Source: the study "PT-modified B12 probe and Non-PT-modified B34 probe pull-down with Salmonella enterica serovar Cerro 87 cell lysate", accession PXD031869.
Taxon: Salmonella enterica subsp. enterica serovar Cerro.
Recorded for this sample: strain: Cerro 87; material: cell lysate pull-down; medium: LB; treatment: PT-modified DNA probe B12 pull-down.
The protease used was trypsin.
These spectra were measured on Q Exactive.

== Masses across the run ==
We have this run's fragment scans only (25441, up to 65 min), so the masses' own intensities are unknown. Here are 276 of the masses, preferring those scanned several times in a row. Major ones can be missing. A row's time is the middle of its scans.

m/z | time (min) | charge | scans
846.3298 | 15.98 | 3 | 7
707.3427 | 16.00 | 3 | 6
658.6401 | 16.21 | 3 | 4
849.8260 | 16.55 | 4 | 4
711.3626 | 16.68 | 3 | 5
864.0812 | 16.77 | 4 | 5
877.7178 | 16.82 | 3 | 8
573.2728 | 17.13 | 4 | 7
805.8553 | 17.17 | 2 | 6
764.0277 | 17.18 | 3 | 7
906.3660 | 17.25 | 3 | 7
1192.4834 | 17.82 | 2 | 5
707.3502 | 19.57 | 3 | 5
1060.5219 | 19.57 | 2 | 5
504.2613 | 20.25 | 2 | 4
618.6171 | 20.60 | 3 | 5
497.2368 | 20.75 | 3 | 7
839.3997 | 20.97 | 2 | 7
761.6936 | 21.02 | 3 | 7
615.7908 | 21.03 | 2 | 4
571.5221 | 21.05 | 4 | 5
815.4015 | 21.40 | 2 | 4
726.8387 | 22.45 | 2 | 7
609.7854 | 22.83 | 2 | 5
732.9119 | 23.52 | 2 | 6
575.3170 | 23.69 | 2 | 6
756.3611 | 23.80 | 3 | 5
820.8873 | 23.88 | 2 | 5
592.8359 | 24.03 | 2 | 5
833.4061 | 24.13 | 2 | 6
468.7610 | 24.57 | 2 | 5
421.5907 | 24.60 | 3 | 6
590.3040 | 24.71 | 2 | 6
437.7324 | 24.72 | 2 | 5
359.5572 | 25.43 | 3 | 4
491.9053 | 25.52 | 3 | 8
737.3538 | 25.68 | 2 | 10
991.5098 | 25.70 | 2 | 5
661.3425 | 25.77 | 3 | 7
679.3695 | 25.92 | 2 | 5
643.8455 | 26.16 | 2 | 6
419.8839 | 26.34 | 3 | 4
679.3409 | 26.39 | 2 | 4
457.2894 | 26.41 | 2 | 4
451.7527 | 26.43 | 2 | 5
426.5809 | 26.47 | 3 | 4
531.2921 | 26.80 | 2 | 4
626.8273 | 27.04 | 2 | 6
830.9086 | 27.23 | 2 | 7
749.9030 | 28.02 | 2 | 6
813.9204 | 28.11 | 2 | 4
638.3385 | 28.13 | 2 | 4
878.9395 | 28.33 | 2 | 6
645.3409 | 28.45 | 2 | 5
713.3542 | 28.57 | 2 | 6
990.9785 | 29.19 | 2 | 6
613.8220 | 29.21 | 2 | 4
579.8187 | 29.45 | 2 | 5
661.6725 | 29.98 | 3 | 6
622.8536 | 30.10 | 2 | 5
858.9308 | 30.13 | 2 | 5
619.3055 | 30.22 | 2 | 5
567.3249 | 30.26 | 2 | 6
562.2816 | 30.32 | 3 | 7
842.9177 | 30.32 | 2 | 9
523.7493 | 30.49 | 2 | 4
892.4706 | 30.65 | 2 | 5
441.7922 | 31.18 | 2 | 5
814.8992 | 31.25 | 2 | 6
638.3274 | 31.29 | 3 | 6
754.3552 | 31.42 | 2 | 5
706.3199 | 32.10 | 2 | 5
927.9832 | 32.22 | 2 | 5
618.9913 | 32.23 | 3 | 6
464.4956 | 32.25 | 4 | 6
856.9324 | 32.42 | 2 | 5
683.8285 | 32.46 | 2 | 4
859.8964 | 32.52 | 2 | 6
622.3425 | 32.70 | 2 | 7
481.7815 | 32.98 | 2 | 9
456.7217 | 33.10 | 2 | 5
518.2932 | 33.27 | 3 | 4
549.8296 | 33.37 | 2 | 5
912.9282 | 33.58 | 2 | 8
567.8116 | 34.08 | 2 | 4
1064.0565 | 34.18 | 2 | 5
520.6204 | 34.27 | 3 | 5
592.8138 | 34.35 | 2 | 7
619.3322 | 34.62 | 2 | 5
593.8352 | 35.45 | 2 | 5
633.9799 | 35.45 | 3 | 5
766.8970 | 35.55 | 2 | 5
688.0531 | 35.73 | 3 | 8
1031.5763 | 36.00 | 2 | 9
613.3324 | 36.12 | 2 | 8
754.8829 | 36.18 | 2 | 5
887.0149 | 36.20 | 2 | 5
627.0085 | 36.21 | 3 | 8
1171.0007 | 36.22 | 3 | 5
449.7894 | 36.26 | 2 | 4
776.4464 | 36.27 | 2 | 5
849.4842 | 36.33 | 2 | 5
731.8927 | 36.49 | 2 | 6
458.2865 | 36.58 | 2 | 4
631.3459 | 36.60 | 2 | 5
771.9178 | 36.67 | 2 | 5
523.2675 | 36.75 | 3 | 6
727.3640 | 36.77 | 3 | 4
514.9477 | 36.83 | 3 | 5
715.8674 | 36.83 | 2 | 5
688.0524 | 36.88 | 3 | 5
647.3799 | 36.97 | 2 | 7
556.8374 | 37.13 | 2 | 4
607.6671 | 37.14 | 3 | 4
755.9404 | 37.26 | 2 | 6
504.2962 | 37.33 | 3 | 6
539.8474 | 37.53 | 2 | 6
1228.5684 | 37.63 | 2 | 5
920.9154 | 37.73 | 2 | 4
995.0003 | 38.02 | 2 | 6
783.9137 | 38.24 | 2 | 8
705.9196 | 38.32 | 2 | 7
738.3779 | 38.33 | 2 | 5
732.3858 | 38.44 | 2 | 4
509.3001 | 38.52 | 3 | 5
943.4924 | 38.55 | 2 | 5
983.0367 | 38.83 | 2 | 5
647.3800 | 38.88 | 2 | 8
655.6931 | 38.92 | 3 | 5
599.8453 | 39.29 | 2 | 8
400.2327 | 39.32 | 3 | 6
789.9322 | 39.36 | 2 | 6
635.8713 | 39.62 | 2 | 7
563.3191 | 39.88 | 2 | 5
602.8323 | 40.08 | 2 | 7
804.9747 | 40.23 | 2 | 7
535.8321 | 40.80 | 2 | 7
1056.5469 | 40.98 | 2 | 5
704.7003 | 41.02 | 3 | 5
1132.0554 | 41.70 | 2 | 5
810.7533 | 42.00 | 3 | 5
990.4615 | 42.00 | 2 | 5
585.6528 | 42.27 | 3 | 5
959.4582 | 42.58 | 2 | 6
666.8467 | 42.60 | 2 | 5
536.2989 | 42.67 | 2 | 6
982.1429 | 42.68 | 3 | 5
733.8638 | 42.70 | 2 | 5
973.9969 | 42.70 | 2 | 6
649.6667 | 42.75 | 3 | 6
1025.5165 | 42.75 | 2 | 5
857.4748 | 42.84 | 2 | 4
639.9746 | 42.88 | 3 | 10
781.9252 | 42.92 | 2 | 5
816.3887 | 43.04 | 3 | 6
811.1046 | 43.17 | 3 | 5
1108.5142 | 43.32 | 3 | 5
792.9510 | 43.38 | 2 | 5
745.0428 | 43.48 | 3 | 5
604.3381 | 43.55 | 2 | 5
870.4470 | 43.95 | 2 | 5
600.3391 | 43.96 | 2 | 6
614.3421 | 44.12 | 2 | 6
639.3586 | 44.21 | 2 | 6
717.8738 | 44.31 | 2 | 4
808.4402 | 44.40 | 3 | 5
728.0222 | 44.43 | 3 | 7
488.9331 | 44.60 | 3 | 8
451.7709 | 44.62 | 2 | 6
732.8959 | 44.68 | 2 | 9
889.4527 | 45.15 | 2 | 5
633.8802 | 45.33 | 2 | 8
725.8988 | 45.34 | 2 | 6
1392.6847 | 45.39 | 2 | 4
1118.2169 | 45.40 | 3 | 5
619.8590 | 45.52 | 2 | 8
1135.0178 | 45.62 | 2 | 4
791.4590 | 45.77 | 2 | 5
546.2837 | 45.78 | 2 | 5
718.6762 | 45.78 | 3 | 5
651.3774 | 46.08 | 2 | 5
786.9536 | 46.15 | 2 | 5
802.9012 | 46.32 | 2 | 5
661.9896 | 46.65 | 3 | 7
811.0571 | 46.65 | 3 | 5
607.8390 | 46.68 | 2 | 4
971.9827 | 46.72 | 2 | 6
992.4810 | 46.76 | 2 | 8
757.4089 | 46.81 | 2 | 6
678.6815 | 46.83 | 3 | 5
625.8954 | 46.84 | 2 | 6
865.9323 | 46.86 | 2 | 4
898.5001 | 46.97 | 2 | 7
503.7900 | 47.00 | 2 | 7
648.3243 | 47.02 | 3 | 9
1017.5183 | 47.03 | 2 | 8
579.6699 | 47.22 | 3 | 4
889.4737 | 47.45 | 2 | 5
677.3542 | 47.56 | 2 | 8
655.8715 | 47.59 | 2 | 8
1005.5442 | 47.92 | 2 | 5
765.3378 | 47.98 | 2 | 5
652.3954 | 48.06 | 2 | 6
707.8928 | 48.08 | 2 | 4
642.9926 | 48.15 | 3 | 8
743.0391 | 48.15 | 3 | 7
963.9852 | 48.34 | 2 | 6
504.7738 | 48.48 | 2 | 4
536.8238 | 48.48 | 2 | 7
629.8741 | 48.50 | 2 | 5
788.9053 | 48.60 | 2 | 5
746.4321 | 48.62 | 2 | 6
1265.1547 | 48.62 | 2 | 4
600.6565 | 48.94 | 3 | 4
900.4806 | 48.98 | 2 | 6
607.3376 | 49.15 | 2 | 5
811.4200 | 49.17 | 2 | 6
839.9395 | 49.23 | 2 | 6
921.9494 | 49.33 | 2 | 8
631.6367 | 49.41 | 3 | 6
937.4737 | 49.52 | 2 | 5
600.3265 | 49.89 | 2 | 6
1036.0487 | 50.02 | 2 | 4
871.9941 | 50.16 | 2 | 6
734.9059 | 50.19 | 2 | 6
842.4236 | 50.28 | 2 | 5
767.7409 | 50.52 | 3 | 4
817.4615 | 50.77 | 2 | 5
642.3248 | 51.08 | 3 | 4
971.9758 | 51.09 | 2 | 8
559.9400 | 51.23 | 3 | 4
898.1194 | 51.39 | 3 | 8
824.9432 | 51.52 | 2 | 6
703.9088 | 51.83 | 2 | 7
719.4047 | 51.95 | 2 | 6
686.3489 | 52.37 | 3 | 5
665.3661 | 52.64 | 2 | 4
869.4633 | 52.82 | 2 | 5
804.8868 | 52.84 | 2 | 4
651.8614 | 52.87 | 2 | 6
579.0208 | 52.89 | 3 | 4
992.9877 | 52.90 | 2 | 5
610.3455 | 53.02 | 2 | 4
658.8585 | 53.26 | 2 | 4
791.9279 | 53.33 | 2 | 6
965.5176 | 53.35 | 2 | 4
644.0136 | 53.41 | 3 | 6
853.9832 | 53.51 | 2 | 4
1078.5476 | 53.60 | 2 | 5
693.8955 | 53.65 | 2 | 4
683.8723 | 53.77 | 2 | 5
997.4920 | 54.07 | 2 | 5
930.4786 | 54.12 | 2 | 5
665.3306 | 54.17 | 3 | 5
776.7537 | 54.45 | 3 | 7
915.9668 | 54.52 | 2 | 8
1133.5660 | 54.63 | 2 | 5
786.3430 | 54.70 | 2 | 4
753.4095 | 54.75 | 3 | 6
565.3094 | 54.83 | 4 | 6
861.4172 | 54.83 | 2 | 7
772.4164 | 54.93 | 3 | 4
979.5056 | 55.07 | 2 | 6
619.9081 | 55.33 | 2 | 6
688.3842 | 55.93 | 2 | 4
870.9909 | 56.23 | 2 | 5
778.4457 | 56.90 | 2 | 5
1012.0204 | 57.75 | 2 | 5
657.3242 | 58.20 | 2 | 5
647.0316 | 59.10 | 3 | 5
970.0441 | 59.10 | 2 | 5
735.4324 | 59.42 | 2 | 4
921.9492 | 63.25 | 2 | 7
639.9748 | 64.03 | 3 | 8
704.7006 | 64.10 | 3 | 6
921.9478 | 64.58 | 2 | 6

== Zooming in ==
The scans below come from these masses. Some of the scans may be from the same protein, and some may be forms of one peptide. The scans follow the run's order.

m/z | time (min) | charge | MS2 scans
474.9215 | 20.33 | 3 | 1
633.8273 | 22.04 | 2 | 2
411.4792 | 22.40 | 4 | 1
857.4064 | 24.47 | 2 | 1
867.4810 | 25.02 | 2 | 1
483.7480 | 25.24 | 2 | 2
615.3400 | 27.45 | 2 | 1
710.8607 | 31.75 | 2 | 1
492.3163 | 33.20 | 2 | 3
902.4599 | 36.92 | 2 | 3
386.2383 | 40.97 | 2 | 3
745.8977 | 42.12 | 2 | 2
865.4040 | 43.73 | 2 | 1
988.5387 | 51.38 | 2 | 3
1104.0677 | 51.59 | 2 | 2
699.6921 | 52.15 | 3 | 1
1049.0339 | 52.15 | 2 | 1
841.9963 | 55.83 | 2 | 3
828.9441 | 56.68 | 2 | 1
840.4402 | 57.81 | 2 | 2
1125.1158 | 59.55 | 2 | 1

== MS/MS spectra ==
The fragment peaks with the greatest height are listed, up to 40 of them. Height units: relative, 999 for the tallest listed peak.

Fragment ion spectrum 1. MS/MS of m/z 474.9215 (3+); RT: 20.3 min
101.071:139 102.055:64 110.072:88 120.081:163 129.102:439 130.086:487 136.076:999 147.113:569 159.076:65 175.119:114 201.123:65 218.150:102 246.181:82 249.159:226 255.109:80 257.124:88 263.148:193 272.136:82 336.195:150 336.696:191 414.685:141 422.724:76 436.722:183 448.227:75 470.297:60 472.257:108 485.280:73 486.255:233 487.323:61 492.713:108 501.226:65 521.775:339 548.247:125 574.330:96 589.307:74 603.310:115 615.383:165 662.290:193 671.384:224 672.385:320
Candidate sequences: {"RRPDEAFVAYAK": "99%"}
Protein: DNA-binding transcriptional repressor DeoR (deoR, A0A2T9QAV6)
Interpreted peaks:
immonium E: 102.055
immonium F: 120.081
y1-18: 129.102
y1-17: 130.086
immonium Y: 136.076
y1: 147.113
y2-17: 201.123
y2: 218.150
b4^2: 263.148
b7^2: 436.722
b8^2: 486.255
b9^2: 521.775
b10^2: 603.310

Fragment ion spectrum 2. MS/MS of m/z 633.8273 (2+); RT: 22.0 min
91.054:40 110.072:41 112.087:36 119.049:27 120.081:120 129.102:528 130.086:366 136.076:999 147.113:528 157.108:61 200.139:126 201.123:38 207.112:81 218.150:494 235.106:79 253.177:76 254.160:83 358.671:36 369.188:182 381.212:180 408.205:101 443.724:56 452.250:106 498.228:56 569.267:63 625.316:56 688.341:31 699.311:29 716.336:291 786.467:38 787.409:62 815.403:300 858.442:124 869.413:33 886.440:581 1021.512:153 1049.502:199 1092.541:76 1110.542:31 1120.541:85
Compared with scan 1, this peptide measures about 156.10 Da lighter. The peaks in common include that scan's y1 and y2. Moved by the same mass, divided by the ion's charge: that scan's b7^2 to 358.671 (b6^2 here), b8^2 to 408.205 (b7^2 here), b9^2 to 443.724 (b8^2 here).
Candidate sequences: {"RPDEAFVAYAK": "99%"}
Protein: DNA-binding transcriptional repressor DeoR (deoR, A0A2T9QAV6)
Interpreted peaks:
immonium R-17: 112.087
immonium F: 120.081
y1-18: 129.102
y1-17: 130.086
immonium Y: 136.076
y1: 147.113
y2-18: 200.139
y2-17: 201.123
internal AY-28: 207.112
y2: 218.150
internal AY: 235.106
b2: 254.160
b6^2: 358.671
b3: 369.188
y3: 381.212
b7^2: 408.205
b8^2: 443.724
y4: 452.250
b4: 498.228
b5: 569.267
precursor-17^2: 625.316
a6: 688.341
b6-17: 699.311
b6: 716.336
a7: 787.409
b7: 815.403
a8: 858.442
b8-17: 869.413
b8: 886.440
a9: 1021.512
b9: 1049.502
y10-18: 1092.541
y10: 1110.542
b10: 1120.541

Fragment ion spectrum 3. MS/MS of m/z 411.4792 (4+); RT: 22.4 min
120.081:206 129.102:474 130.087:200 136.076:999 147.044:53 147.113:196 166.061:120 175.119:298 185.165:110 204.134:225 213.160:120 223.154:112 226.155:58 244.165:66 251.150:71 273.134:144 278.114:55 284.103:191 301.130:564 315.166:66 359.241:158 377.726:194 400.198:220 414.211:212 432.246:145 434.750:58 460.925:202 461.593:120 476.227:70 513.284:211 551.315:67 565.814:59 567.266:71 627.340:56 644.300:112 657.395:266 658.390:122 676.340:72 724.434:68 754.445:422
Candidate sequences: {"VYHVKFN[Deamidated]PPKVEGK": "90%"}
Protein: Adenylate kinase (adk, P0A1V4)
Interpreted peaks:
immonium F: 120.081
y1-18: 129.102
y1-17: 130.087
immonium Y: 136.076
y1: 147.113
y2: 204.134
internal PK: 226.155
internal YH-28: 273.134
internal YH: 301.130
y3-18: 315.166
y7^2: 377.726
b3: 400.198
y4: 432.246
y12^3: 460.925
internal PPKVE: 551.315
y6: 657.395
y7: 754.445

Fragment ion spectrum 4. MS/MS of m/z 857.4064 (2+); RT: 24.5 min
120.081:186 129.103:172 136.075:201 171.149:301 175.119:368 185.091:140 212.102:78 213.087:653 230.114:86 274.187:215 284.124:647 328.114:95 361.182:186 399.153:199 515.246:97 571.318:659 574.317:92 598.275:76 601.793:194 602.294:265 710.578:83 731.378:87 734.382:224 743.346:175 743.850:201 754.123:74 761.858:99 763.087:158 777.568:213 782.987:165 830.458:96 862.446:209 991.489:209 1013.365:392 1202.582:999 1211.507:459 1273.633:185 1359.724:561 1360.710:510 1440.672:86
Candidate sequences: no confident match

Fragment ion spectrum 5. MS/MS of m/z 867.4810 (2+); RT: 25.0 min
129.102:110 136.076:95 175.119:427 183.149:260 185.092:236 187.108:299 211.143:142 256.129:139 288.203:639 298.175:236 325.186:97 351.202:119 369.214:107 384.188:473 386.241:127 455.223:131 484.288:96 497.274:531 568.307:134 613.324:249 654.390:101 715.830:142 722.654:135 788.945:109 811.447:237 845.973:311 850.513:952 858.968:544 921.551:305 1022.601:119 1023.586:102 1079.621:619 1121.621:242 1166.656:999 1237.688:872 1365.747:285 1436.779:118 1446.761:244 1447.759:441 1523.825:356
Candidate sequences: no confident match

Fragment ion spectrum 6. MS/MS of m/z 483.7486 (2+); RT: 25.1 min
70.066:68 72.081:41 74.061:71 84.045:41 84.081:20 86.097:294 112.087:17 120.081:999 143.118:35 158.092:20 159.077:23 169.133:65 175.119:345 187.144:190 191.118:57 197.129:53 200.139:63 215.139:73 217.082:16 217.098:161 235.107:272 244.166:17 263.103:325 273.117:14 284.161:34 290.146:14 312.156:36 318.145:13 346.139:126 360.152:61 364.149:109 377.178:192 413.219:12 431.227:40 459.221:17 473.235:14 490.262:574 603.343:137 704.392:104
Candidate sequences: {"FDTIISDR": "99%"}
Protein: DNA-binding transcriptional repressor DeoR (deoR, A0A2T9QAV6)
Interpreted peaks:
immonium T: 74.061
immonium L/I: 86.097
immonium R-17: 112.087
immonium F: 120.081
y1-17: 158.092
y1: 175.119
internal TI-28: 187.144
internal TI-18: 197.129
internal TI: 215.139
internal DT: 217.082
a2: 235.107
b2: 263.103
y2-17: 273.117
y2: 290.146
b3-18: 346.139
y3-17: 360.152
b3: 364.149
y3: 377.178
b4-18: 459.221
y4-17: 473.235
y4: 490.262
y5: 603.343
y6: 704.392

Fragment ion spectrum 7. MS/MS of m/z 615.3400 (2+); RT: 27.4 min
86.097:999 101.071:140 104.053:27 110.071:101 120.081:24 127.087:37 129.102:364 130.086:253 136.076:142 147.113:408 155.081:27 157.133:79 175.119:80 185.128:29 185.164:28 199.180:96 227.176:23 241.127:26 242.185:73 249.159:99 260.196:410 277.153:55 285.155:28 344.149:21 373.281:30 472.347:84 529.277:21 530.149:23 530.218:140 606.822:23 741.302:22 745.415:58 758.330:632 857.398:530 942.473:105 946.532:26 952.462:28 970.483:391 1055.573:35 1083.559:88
Candidate sequences: {"REEDLDVILK": "99%"}
Protein: Transcriptional repressor RcnR (rcnR, Q7CPV3)
Interpreted peaks:
immonium L/I: 86.097
y1-18: 129.102
y1-17: 130.086
y1: 147.113
internal IL-28: 199.180
internal IL: 227.176
y2-18: 242.185
y2: 260.196
y3: 373.281
y4: 472.347
b4: 530.218
precursor-17^2: 606.822
b6-17: 741.302
b6: 758.330
b7: 857.398
b8: 970.483
a9: 1055.573
b9: 1083.559

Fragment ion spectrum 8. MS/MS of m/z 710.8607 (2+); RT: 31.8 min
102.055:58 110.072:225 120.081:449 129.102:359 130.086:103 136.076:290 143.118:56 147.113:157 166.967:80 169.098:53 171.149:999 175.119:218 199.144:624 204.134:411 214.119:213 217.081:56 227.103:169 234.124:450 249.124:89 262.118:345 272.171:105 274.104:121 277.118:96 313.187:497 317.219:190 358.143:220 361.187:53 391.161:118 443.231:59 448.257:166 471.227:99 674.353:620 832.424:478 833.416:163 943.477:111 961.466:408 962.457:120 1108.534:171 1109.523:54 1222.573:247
Candidate sequences: {"VVNFEGTPEMIGK": "99%"}
Protein: tRNA-2-methylthio-N(6)-dimethylallyladenosine synthase (miaB, Q9RCI2)
Interpreted peaks:
immonium E: 102.055
immonium F: 120.081
y1-18: 129.102
y1-17: 130.086
y1: 147.113
a2: 171.149
b2: 199.144
y2: 204.134
internal VN: 214.119
internal PE: 227.103
internal NF-28: 234.124
internal FE-28: 249.124
internal NF: 262.118
internal FE: 277.118
b3: 313.187
y3: 317.219
internal PEM: 358.143
internal VNF: 361.187
internal NFE: 391.161
b4-17: 443.231
y4: 448.257
internal PEMI: 471.227
y6: 674.353
y8: 832.424
y9: 961.466
y10: 1108.534
y11: 1222.573

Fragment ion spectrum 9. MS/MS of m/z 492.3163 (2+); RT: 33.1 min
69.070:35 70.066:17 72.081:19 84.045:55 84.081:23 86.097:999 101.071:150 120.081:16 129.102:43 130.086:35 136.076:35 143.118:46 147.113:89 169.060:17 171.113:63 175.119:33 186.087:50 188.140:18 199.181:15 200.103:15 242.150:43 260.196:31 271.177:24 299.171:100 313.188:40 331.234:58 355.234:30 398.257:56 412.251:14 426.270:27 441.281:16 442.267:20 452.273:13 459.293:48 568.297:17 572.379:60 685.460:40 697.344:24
Candidate sequences: {"IGQLLQALK": "99%"}
Protein: DNA-binding transcriptional repressor DeoR (deoR, A0A2T9QAV6)
Interpreted peaks:
immonium Q-17: 84.045
immonium K-17: 84.081
immonium L/I: 86.097
immonium Q: 101.071
y1-18: 129.102
y1-17: 130.086
a2: 143.118
y1: 147.113
b2: 171.113
internal GQ: 186.087
internal QA: 200.103
internal QL: 242.150
y2: 260.196
a3: 271.177
b3: 299.171
internal LQA: 313.188
y3: 331.234
internal QLL: 355.234
b4: 412.251
internal LLQA: 426.270
y4-18: 441.281
y4-17: 442.267
y4: 459.293
y5: 572.379
y6: 685.460

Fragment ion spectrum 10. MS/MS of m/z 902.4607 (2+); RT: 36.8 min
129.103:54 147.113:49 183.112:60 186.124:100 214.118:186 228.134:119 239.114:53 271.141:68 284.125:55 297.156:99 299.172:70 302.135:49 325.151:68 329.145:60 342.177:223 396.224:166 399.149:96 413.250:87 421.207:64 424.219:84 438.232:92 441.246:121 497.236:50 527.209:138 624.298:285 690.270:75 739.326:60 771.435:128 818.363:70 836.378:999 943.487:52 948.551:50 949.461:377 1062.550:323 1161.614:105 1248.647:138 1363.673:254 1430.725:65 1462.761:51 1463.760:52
Candidate sequences: {"AGVNVDSVILPDGEQYK": "99%"}
Protein: 3-dehydroquinate synthase (aroB, P77980)
Interpreted peaks:
y1-18: 129.103
y1: 147.113
internal VN-28: 186.124
internal VN: 214.118
b3: 228.134
internal GVN: 271.141
internal VDS-18: 284.125
internal VDS: 302.135
b4-17: 325.151
internal NVD: 329.145
b4: 342.177
internal PDGE: 399.149
a5: 413.250
y3-17: 421.207
b5-17: 424.219
y3: 438.232
b5: 441.246
internal PDGEQ: 527.209
y5: 624.298
internal PDGEQY: 690.270
y6: 739.326
y7-18: 818.363
y7: 836.378
y8: 949.461
y9: 1062.550
y10: 1161.614
y11: 1248.647
y12: 1363.673

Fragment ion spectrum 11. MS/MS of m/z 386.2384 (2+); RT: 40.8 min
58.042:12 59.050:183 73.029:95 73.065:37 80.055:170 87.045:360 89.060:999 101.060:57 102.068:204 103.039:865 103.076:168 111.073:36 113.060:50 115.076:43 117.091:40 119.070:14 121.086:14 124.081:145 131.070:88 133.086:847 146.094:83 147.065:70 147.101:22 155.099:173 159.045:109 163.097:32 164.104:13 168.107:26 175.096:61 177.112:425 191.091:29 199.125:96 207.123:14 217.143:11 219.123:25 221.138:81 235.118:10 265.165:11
Candidate sequences: no reliable match

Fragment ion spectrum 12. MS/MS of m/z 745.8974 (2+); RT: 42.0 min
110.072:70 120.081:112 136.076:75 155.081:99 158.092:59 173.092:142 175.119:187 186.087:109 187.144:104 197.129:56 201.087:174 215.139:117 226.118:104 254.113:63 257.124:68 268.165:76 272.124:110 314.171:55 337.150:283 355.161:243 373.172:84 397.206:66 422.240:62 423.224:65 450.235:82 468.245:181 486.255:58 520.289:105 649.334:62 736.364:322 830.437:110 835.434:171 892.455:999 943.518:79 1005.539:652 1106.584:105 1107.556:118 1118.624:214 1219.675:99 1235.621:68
Candidate sequences: {"EAATLLGVSEMTIR": "99%"}
Protein: DNA-binding transcriptional repressor DeoR (deoR, A0A2T9QAV6)
Interpreted peaks:
y1-17: 158.092
a2: 173.092
y1: 175.119
internal TL-28: 187.144
internal TL-18: 197.129
b2: 201.087
internal TL: 215.139
b3-18: 254.113
b3: 272.124
b4-18: 355.161
b4: 373.172
b5-18: 468.245
b5: 486.255
y4: 520.289
y5: 649.334
y6: 736.364
y7: 835.434
y8: 892.455
y9: 1005.539
y10: 1118.624
y11: 1219.675

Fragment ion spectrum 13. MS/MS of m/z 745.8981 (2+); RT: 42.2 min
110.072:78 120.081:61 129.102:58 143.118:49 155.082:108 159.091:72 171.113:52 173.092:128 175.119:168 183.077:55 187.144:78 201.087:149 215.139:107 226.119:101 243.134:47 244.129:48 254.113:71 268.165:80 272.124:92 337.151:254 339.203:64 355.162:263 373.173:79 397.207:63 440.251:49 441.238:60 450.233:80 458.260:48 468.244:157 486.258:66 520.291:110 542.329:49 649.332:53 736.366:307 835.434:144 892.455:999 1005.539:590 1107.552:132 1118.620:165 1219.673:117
Same precursor as scan 12 and at about the same time. The peaks in common include scan 12's y4, y5, y6, y7, y8, y9, y10 and y11.
Candidate sequences: {"EAATLLGVSEMTIR": "99%"}
Protein: DNA-binding transcriptional repressor DeoR (deoR, A0A2T9QAV6)
Interpreted peaks:
internal LG-28: 143.118
internal LG: 171.113
a2: 173.092
y1: 175.119
b2-18: 183.077
internal TL-28: 187.144
b2: 201.087
internal TL: 215.139
a3: 244.129
b3-18: 254.113
b3: 272.124
b4-18: 355.162
b4: 373.173
a5: 458.260
b5-18: 468.244
b5: 486.258
y4: 520.291
y5: 649.332
y6: 736.366
y7: 835.434
y8: 892.455
y9: 1005.539
y10: 1118.620
y11: 1219.673

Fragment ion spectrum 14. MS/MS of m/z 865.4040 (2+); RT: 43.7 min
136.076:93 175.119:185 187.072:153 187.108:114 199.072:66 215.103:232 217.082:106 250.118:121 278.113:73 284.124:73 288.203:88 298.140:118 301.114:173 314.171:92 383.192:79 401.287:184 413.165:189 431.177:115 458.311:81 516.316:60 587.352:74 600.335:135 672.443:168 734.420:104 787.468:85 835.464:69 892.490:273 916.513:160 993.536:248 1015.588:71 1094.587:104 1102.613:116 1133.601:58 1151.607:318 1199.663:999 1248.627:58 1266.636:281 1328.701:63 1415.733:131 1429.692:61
Candidate sequences: {"GENYDGTTGTFADLLR": "99%"}
Protein: tRNA-2-methylthio-N(6)-dimethylallyladenosine synthase (miaB, Q9RCI2)
Interpreted peaks:
immonium Y: 136.076
y1: 175.119
b2: 187.072
internal NY-28: 250.118
internal NY: 278.113
y2: 288.203
b3: 301.114
y3: 401.287
y4: 516.316
y5: 587.352
y6: 734.420
y7: 835.464
y8: 892.490
y9: 993.536
y10: 1094.587
y11-18: 1133.601
y11: 1151.607
y12-18: 1248.627
y12: 1266.636
y13: 1429.692
Probable co-eluting peptide: VDVSEPSVEDTIGILR (2+, m/z 864.95): b2 215.103, b3 314.171, y4 458.311, y6 672.443, y7 787.468, y8 916.513, y10 1102.613, y11 1199.663, y12 1328.701, y13 1415.733

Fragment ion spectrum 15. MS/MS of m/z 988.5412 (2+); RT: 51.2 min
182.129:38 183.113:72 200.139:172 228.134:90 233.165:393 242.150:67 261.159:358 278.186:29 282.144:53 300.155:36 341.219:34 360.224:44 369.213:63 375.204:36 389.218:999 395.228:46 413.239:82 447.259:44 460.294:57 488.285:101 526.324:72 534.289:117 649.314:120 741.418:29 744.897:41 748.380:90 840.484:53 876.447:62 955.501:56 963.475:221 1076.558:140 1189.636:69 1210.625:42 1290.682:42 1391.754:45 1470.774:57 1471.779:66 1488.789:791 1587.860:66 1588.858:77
Candidate sequences: {"FIQVPTTLLSQVDSSVGGK": "99%"}
Protein: 3-dehydroquinate synthase (aroB, P77980)
Interpreted peaks:
internal QV-28: 200.139
internal QV: 228.134
a2: 233.165
internal IQ: 242.150
b2: 261.159
internal PTT-18: 282.144
internal PTT: 300.155
internal IQV: 341.219
y4: 360.224
b3: 389.218
internal PTTL: 413.239
y5: 447.259
a4: 460.294
b4: 488.285
internal PTTLL: 526.324
y6: 534.289
y7: 649.314
y15^2: 744.897
y8: 748.380
y9: 876.447
y10: 963.475
y11: 1076.558
y12: 1189.636
y13: 1290.682
y14: 1391.754
y15-18: 1470.774
y15-17: 1471.779
y15: 1488.789
y16: 1587.860
y16+i: 1588.858

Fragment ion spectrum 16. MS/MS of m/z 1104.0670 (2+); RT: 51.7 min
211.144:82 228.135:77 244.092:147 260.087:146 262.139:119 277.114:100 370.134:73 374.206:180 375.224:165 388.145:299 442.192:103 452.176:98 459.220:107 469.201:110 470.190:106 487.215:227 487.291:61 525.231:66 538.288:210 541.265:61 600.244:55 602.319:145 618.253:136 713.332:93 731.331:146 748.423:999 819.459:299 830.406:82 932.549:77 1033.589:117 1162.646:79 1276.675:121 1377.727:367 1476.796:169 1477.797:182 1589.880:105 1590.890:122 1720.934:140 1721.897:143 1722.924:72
Candidate sequences: {"SGDQVMLVTNETLAPLYLDK": "99%"}
Protein: 3-dehydroquinate synthase (aroB, P77980)
Interpreted peaks:
internal PL: 211.144
internal QV: 228.135
internal DQ: 244.092
b3: 260.087
y2: 262.139
b4-18: 370.134
internal PLY: 374.206
y3: 375.224
b4: 388.145
a5: 459.220
b5-18: 469.201
b5-17: 470.190
b5: 487.215
internal PLYL: 487.291
y4: 538.288
b6-18: 600.244
internal PLYLD: 602.319
b6: 618.253
b7-18: 713.332
b7: 731.331
y6: 748.423
y7: 819.459
b8: 830.406
y8: 932.549
y9: 1033.589
y10: 1162.646
y11: 1276.675
y12: 1377.727
y13: 1476.796
y13+i: 1477.797
y14: 1589.880
y14+i: 1590.890
y15: 1720.934

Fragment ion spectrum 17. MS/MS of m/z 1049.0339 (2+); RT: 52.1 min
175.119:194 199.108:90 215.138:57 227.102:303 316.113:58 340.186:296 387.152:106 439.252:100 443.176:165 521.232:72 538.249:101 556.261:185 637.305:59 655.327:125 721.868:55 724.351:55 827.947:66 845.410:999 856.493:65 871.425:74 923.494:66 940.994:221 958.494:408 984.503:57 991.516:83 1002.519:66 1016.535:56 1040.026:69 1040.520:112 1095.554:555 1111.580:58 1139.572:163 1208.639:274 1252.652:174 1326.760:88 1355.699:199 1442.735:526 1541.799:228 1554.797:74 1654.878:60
Candidate sequences: {"DTPELVSFLHLPVQSGSDR": "99%"}
Protein: tRNA-2-methylthio-N(6)-dimethylallyladenosine synthase (miaB, Q9RCI2)
Interpreted peaks:
y1: 175.119
internal TP: 199.108
internal PE: 227.102
internal PEL: 340.186
internal PELV: 439.252
b4: 443.176
y5: 521.232
b5-18: 538.249
b5: 556.261
b6: 655.327
y13^2: 721.868
b7-18: 724.351
y15^2: 827.947
y8: 845.410
b8-18: 871.425
y17^2: 940.994
y9: 958.494
b9-18: 984.503
y18^2: 991.516
b9: 1002.519
precursor-18^2: 1040.026
precursor-17^2: 1040.520
y10: 1095.554
a10: 1111.580
b10: 1139.572
y11: 1208.639
b11: 1252.652
y12: 1355.699
y13: 1442.735
y14: 1541.799
y15: 1654.878

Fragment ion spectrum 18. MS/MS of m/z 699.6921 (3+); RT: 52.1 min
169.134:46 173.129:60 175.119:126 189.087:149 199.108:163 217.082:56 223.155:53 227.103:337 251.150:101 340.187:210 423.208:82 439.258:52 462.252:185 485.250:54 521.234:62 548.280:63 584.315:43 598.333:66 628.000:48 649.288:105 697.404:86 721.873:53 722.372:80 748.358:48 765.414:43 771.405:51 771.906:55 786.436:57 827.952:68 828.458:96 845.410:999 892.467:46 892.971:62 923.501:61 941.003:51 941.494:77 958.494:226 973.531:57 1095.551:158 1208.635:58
The same neutral mass as scan 17, in a different charge state and at about the same time. The peaks in common include scan 17's y5, y8, y9, y10, y11, y13^2, y15^2 and y17^2.
Candidate sequences: {"DTPELVSFLHLPVQSGSDR": "99%"}
Protein: tRNA-2-methylthio-N(6)-dimethylallyladenosine synthase (miaB, Q9RCI2)
Interpreted peaks:
y1: 175.119
a2: 189.087
internal TP: 199.108
b2: 217.082
internal LH-28: 223.155
internal PE: 227.103
internal LH: 251.150
internal PEL: 340.187
y8^2: 423.208
internal PELV: 439.258
internal SFLH: 485.250
y5: 521.234
y10^2: 548.280
y6: 649.288
y13^2: 721.873
y13^2+i: 722.372
y7: 748.358
y14^2: 771.405
y14^2+i: 771.906
y15^2: 827.952
y15^2+i: 828.458
y8: 845.410
y16^2: 892.467
y16^2+i: 892.971
y17^2: 941.003
y9: 958.494
y10: 1095.551
y11: 1208.635

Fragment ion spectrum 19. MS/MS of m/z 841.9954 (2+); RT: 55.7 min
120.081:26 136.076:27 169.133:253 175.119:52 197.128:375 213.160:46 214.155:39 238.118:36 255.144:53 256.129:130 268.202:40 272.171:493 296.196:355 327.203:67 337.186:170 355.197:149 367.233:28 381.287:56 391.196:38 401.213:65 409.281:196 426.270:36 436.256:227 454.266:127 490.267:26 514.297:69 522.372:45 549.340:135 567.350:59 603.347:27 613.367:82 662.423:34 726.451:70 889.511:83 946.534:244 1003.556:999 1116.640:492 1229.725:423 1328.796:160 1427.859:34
Candidate sequences: {"SAPVVLLGGYIVLEPR": "99%"}
Protein: DNA-binding transcriptional repressor DeoR (deoR, A0A2T9QAV6)
Interpreted peaks:
immonium Y: 136.076
internal PV-28: 169.133
y1: 175.119
internal PV: 197.128
internal VL: 213.160
b3-18: 238.118
y2-17: 255.144
b3: 256.129
y2: 272.171
internal PVV: 296.196
a4: 327.203
b4-18: 337.186
b4: 355.197
internal APVV: 367.233
internal LGGY: 391.196
y3: 401.213
internal PVVL: 409.281
a5: 426.270
b5-18: 436.256
b5: 454.266
y4: 514.297
b6-18: 549.340
b6: 567.350
y5: 613.367
b7-18: 662.423
y6: 726.451
y7: 889.511
y8: 946.534
y9: 1003.556
y10: 1116.640
y11: 1229.725
y12: 1328.796
y13: 1427.859

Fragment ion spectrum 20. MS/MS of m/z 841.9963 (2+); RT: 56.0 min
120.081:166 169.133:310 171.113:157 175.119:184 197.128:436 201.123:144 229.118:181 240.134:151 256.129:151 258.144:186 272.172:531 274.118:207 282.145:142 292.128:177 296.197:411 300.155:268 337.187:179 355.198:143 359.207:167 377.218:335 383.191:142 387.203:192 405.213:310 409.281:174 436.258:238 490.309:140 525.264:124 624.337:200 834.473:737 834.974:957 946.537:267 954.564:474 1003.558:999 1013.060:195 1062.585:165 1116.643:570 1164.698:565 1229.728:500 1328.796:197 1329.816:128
Same precursor as scan 19 and at about the same time. Recurring here: that scan's b4, y1, y2, y8, y9, y10, y11 and y12.
Candidate sequences: {"SAPVVLLGGYIVLEPR": "99%"}
Protein: DNA-binding transcriptional repressor DeoR (deoR, A0A2T9QAV6)
Interpreted peaks:
y1: 175.119
b3: 256.129
y2: 272.172
internal PVV: 296.197
b4-18: 337.187
b4: 355.198
internal PVVL: 409.281
b5-18: 436.258
y8: 946.537
y9: 1003.558
y10: 1116.643
y11: 1229.728
y12: 1328.796

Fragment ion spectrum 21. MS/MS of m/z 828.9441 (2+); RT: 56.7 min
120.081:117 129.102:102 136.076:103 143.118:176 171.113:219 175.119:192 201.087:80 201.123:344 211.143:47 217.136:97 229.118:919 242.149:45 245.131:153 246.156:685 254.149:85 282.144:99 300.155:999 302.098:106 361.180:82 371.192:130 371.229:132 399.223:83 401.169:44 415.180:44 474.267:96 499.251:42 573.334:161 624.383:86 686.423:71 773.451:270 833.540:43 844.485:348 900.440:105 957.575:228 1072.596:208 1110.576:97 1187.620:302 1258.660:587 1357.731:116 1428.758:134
Candidate sequences: {"VEAVADDLASLVLDAR": "99%"}
Protein: Protein FdhE (fdhE, Q8ZKT0)
Interpreted peaks:
internal AV-28: 143.118
internal AV: 171.113
y1: 175.119
internal EA: 201.087
a2: 201.123
b2: 229.118
internal AVA: 242.149
y2: 246.156
b3-18: 282.144
b3: 300.155
internal ADD: 302.098
y3: 361.180
internal EAVA: 371.192
a4: 371.229
b4: 399.223
internal VADD: 401.169
internal ADDL: 415.180
y4: 474.267
y5: 573.334
y6: 686.423
y7: 773.451
y8: 844.485
y9: 957.575
y10: 1072.596
y11: 1187.620
y12: 1258.660
y13: 1357.731
y14: 1428.758

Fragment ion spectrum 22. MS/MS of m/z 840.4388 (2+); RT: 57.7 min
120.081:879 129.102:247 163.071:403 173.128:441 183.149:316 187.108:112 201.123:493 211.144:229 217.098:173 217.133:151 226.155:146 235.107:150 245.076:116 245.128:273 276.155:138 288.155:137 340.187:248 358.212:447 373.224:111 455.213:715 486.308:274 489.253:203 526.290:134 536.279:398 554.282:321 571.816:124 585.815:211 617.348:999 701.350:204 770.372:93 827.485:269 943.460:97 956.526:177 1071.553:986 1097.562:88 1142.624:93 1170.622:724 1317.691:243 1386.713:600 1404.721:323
Candidate sequences: unknown

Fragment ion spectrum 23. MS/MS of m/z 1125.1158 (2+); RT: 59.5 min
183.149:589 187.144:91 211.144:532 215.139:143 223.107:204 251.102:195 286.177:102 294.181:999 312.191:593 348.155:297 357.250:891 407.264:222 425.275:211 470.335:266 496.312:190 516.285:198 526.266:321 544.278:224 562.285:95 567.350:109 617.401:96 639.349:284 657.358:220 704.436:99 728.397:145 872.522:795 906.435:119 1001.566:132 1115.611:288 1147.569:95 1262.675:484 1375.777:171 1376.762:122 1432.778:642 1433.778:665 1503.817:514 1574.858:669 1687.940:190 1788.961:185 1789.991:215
Candidate sequences: {"SYPITIAAGLFNEPASFLPLK": "99%"}
Protein: 3-dehydroquinate synthase (aroB, P77980)
Interpreted peaks:
internal PI-28: 183.149
internal IT-28: 187.144
internal PI: 211.144
internal IT: 215.139
a2: 223.107
b2: 251.102
internal TIA: 286.177
internal PIT-18: 294.181
internal PIT: 312.191
b3: 348.155
y3: 357.250
internal PITI: 425.275
y4: 470.335
internal PITIA: 496.312
internal PASFL: 516.285
b5-18: 544.278
b5: 562.285
internal PITIAA: 567.350
y5: 617.401
b6-18: 657.358
y6: 704.436
b7-18: 728.397
y8: 872.522
y9: 1001.566
y10: 1115.611
y11: 1262.675
y13: 1432.778
y13+i: 1433.778
y14: 1503.817
y15: 1574.858
y16: 1687.940

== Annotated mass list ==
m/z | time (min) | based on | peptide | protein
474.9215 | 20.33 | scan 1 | RRPDEAFVAYAK | deoR
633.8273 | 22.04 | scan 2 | RPDEAFVAYAK | deoR
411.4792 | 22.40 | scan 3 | VYHVKFN[Deamidated]PPKVEGK | adk
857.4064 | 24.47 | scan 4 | not assigned | -
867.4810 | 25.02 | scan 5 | not assigned | -
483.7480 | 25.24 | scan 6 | FDTIISDR | deoR
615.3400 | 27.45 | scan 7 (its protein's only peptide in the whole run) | REEDLDVILK | rcnR (rests on one peptide)
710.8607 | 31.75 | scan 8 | VVNFEGTPEMIGK | miaB
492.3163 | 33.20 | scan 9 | IGQLLQALK | deoR
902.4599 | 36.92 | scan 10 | AGVNVDSVILPDGEQYK | aroB
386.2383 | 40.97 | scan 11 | not assigned | -
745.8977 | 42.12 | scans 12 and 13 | EAATLLGVSEMTIR | deoR
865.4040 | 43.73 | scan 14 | GENYDGTTGTFADLLR | miaB
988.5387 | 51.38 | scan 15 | FIQVPTTLLSQVDSSVGGK | aroB
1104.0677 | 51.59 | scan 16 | SGDQVMLVTNETLAPLYLDK | aroB
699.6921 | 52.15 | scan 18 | DTPELVSFLHLPVQSGSDR | miaB
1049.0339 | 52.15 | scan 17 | DTPELVSFLHLPVQSGSDR | miaB
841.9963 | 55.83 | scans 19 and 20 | SAPVVLLGGYIVLEPR | deoR
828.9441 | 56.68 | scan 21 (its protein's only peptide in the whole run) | VEAVADDLASLVLDAR | fdhE (rests on one peptide)
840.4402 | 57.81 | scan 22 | not assigned | -
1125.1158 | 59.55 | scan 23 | SYPITIAAGLFNEPASFLPLK | aroB

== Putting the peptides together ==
- Scans 1, 2, 6, 9, 12, 13, 19 and 20: 6 peptides of DNA-binding transcriptional repressor DeoR (deoR, A0A2T9QAV6). These scans cover residues 9-17, 26-39, 46-61 and 226-244 of its 252 residues.
- Scans 8, 14, 17 and 18: 3 peptides of tRNA-2-methylthio-N(6)-dimethylallyladenosine synthase (miaB, Q9RCI2). These scans cover residues 208-223, 254-272 and 409-421 of its 474 residues.
- Scans 10, 15, 16 and 23: 4 peptides of 3-dehydroquinate synthase (aroB, P77980). These scans cover residues 12-52, 60-76 and 124-142 of its 362 residues.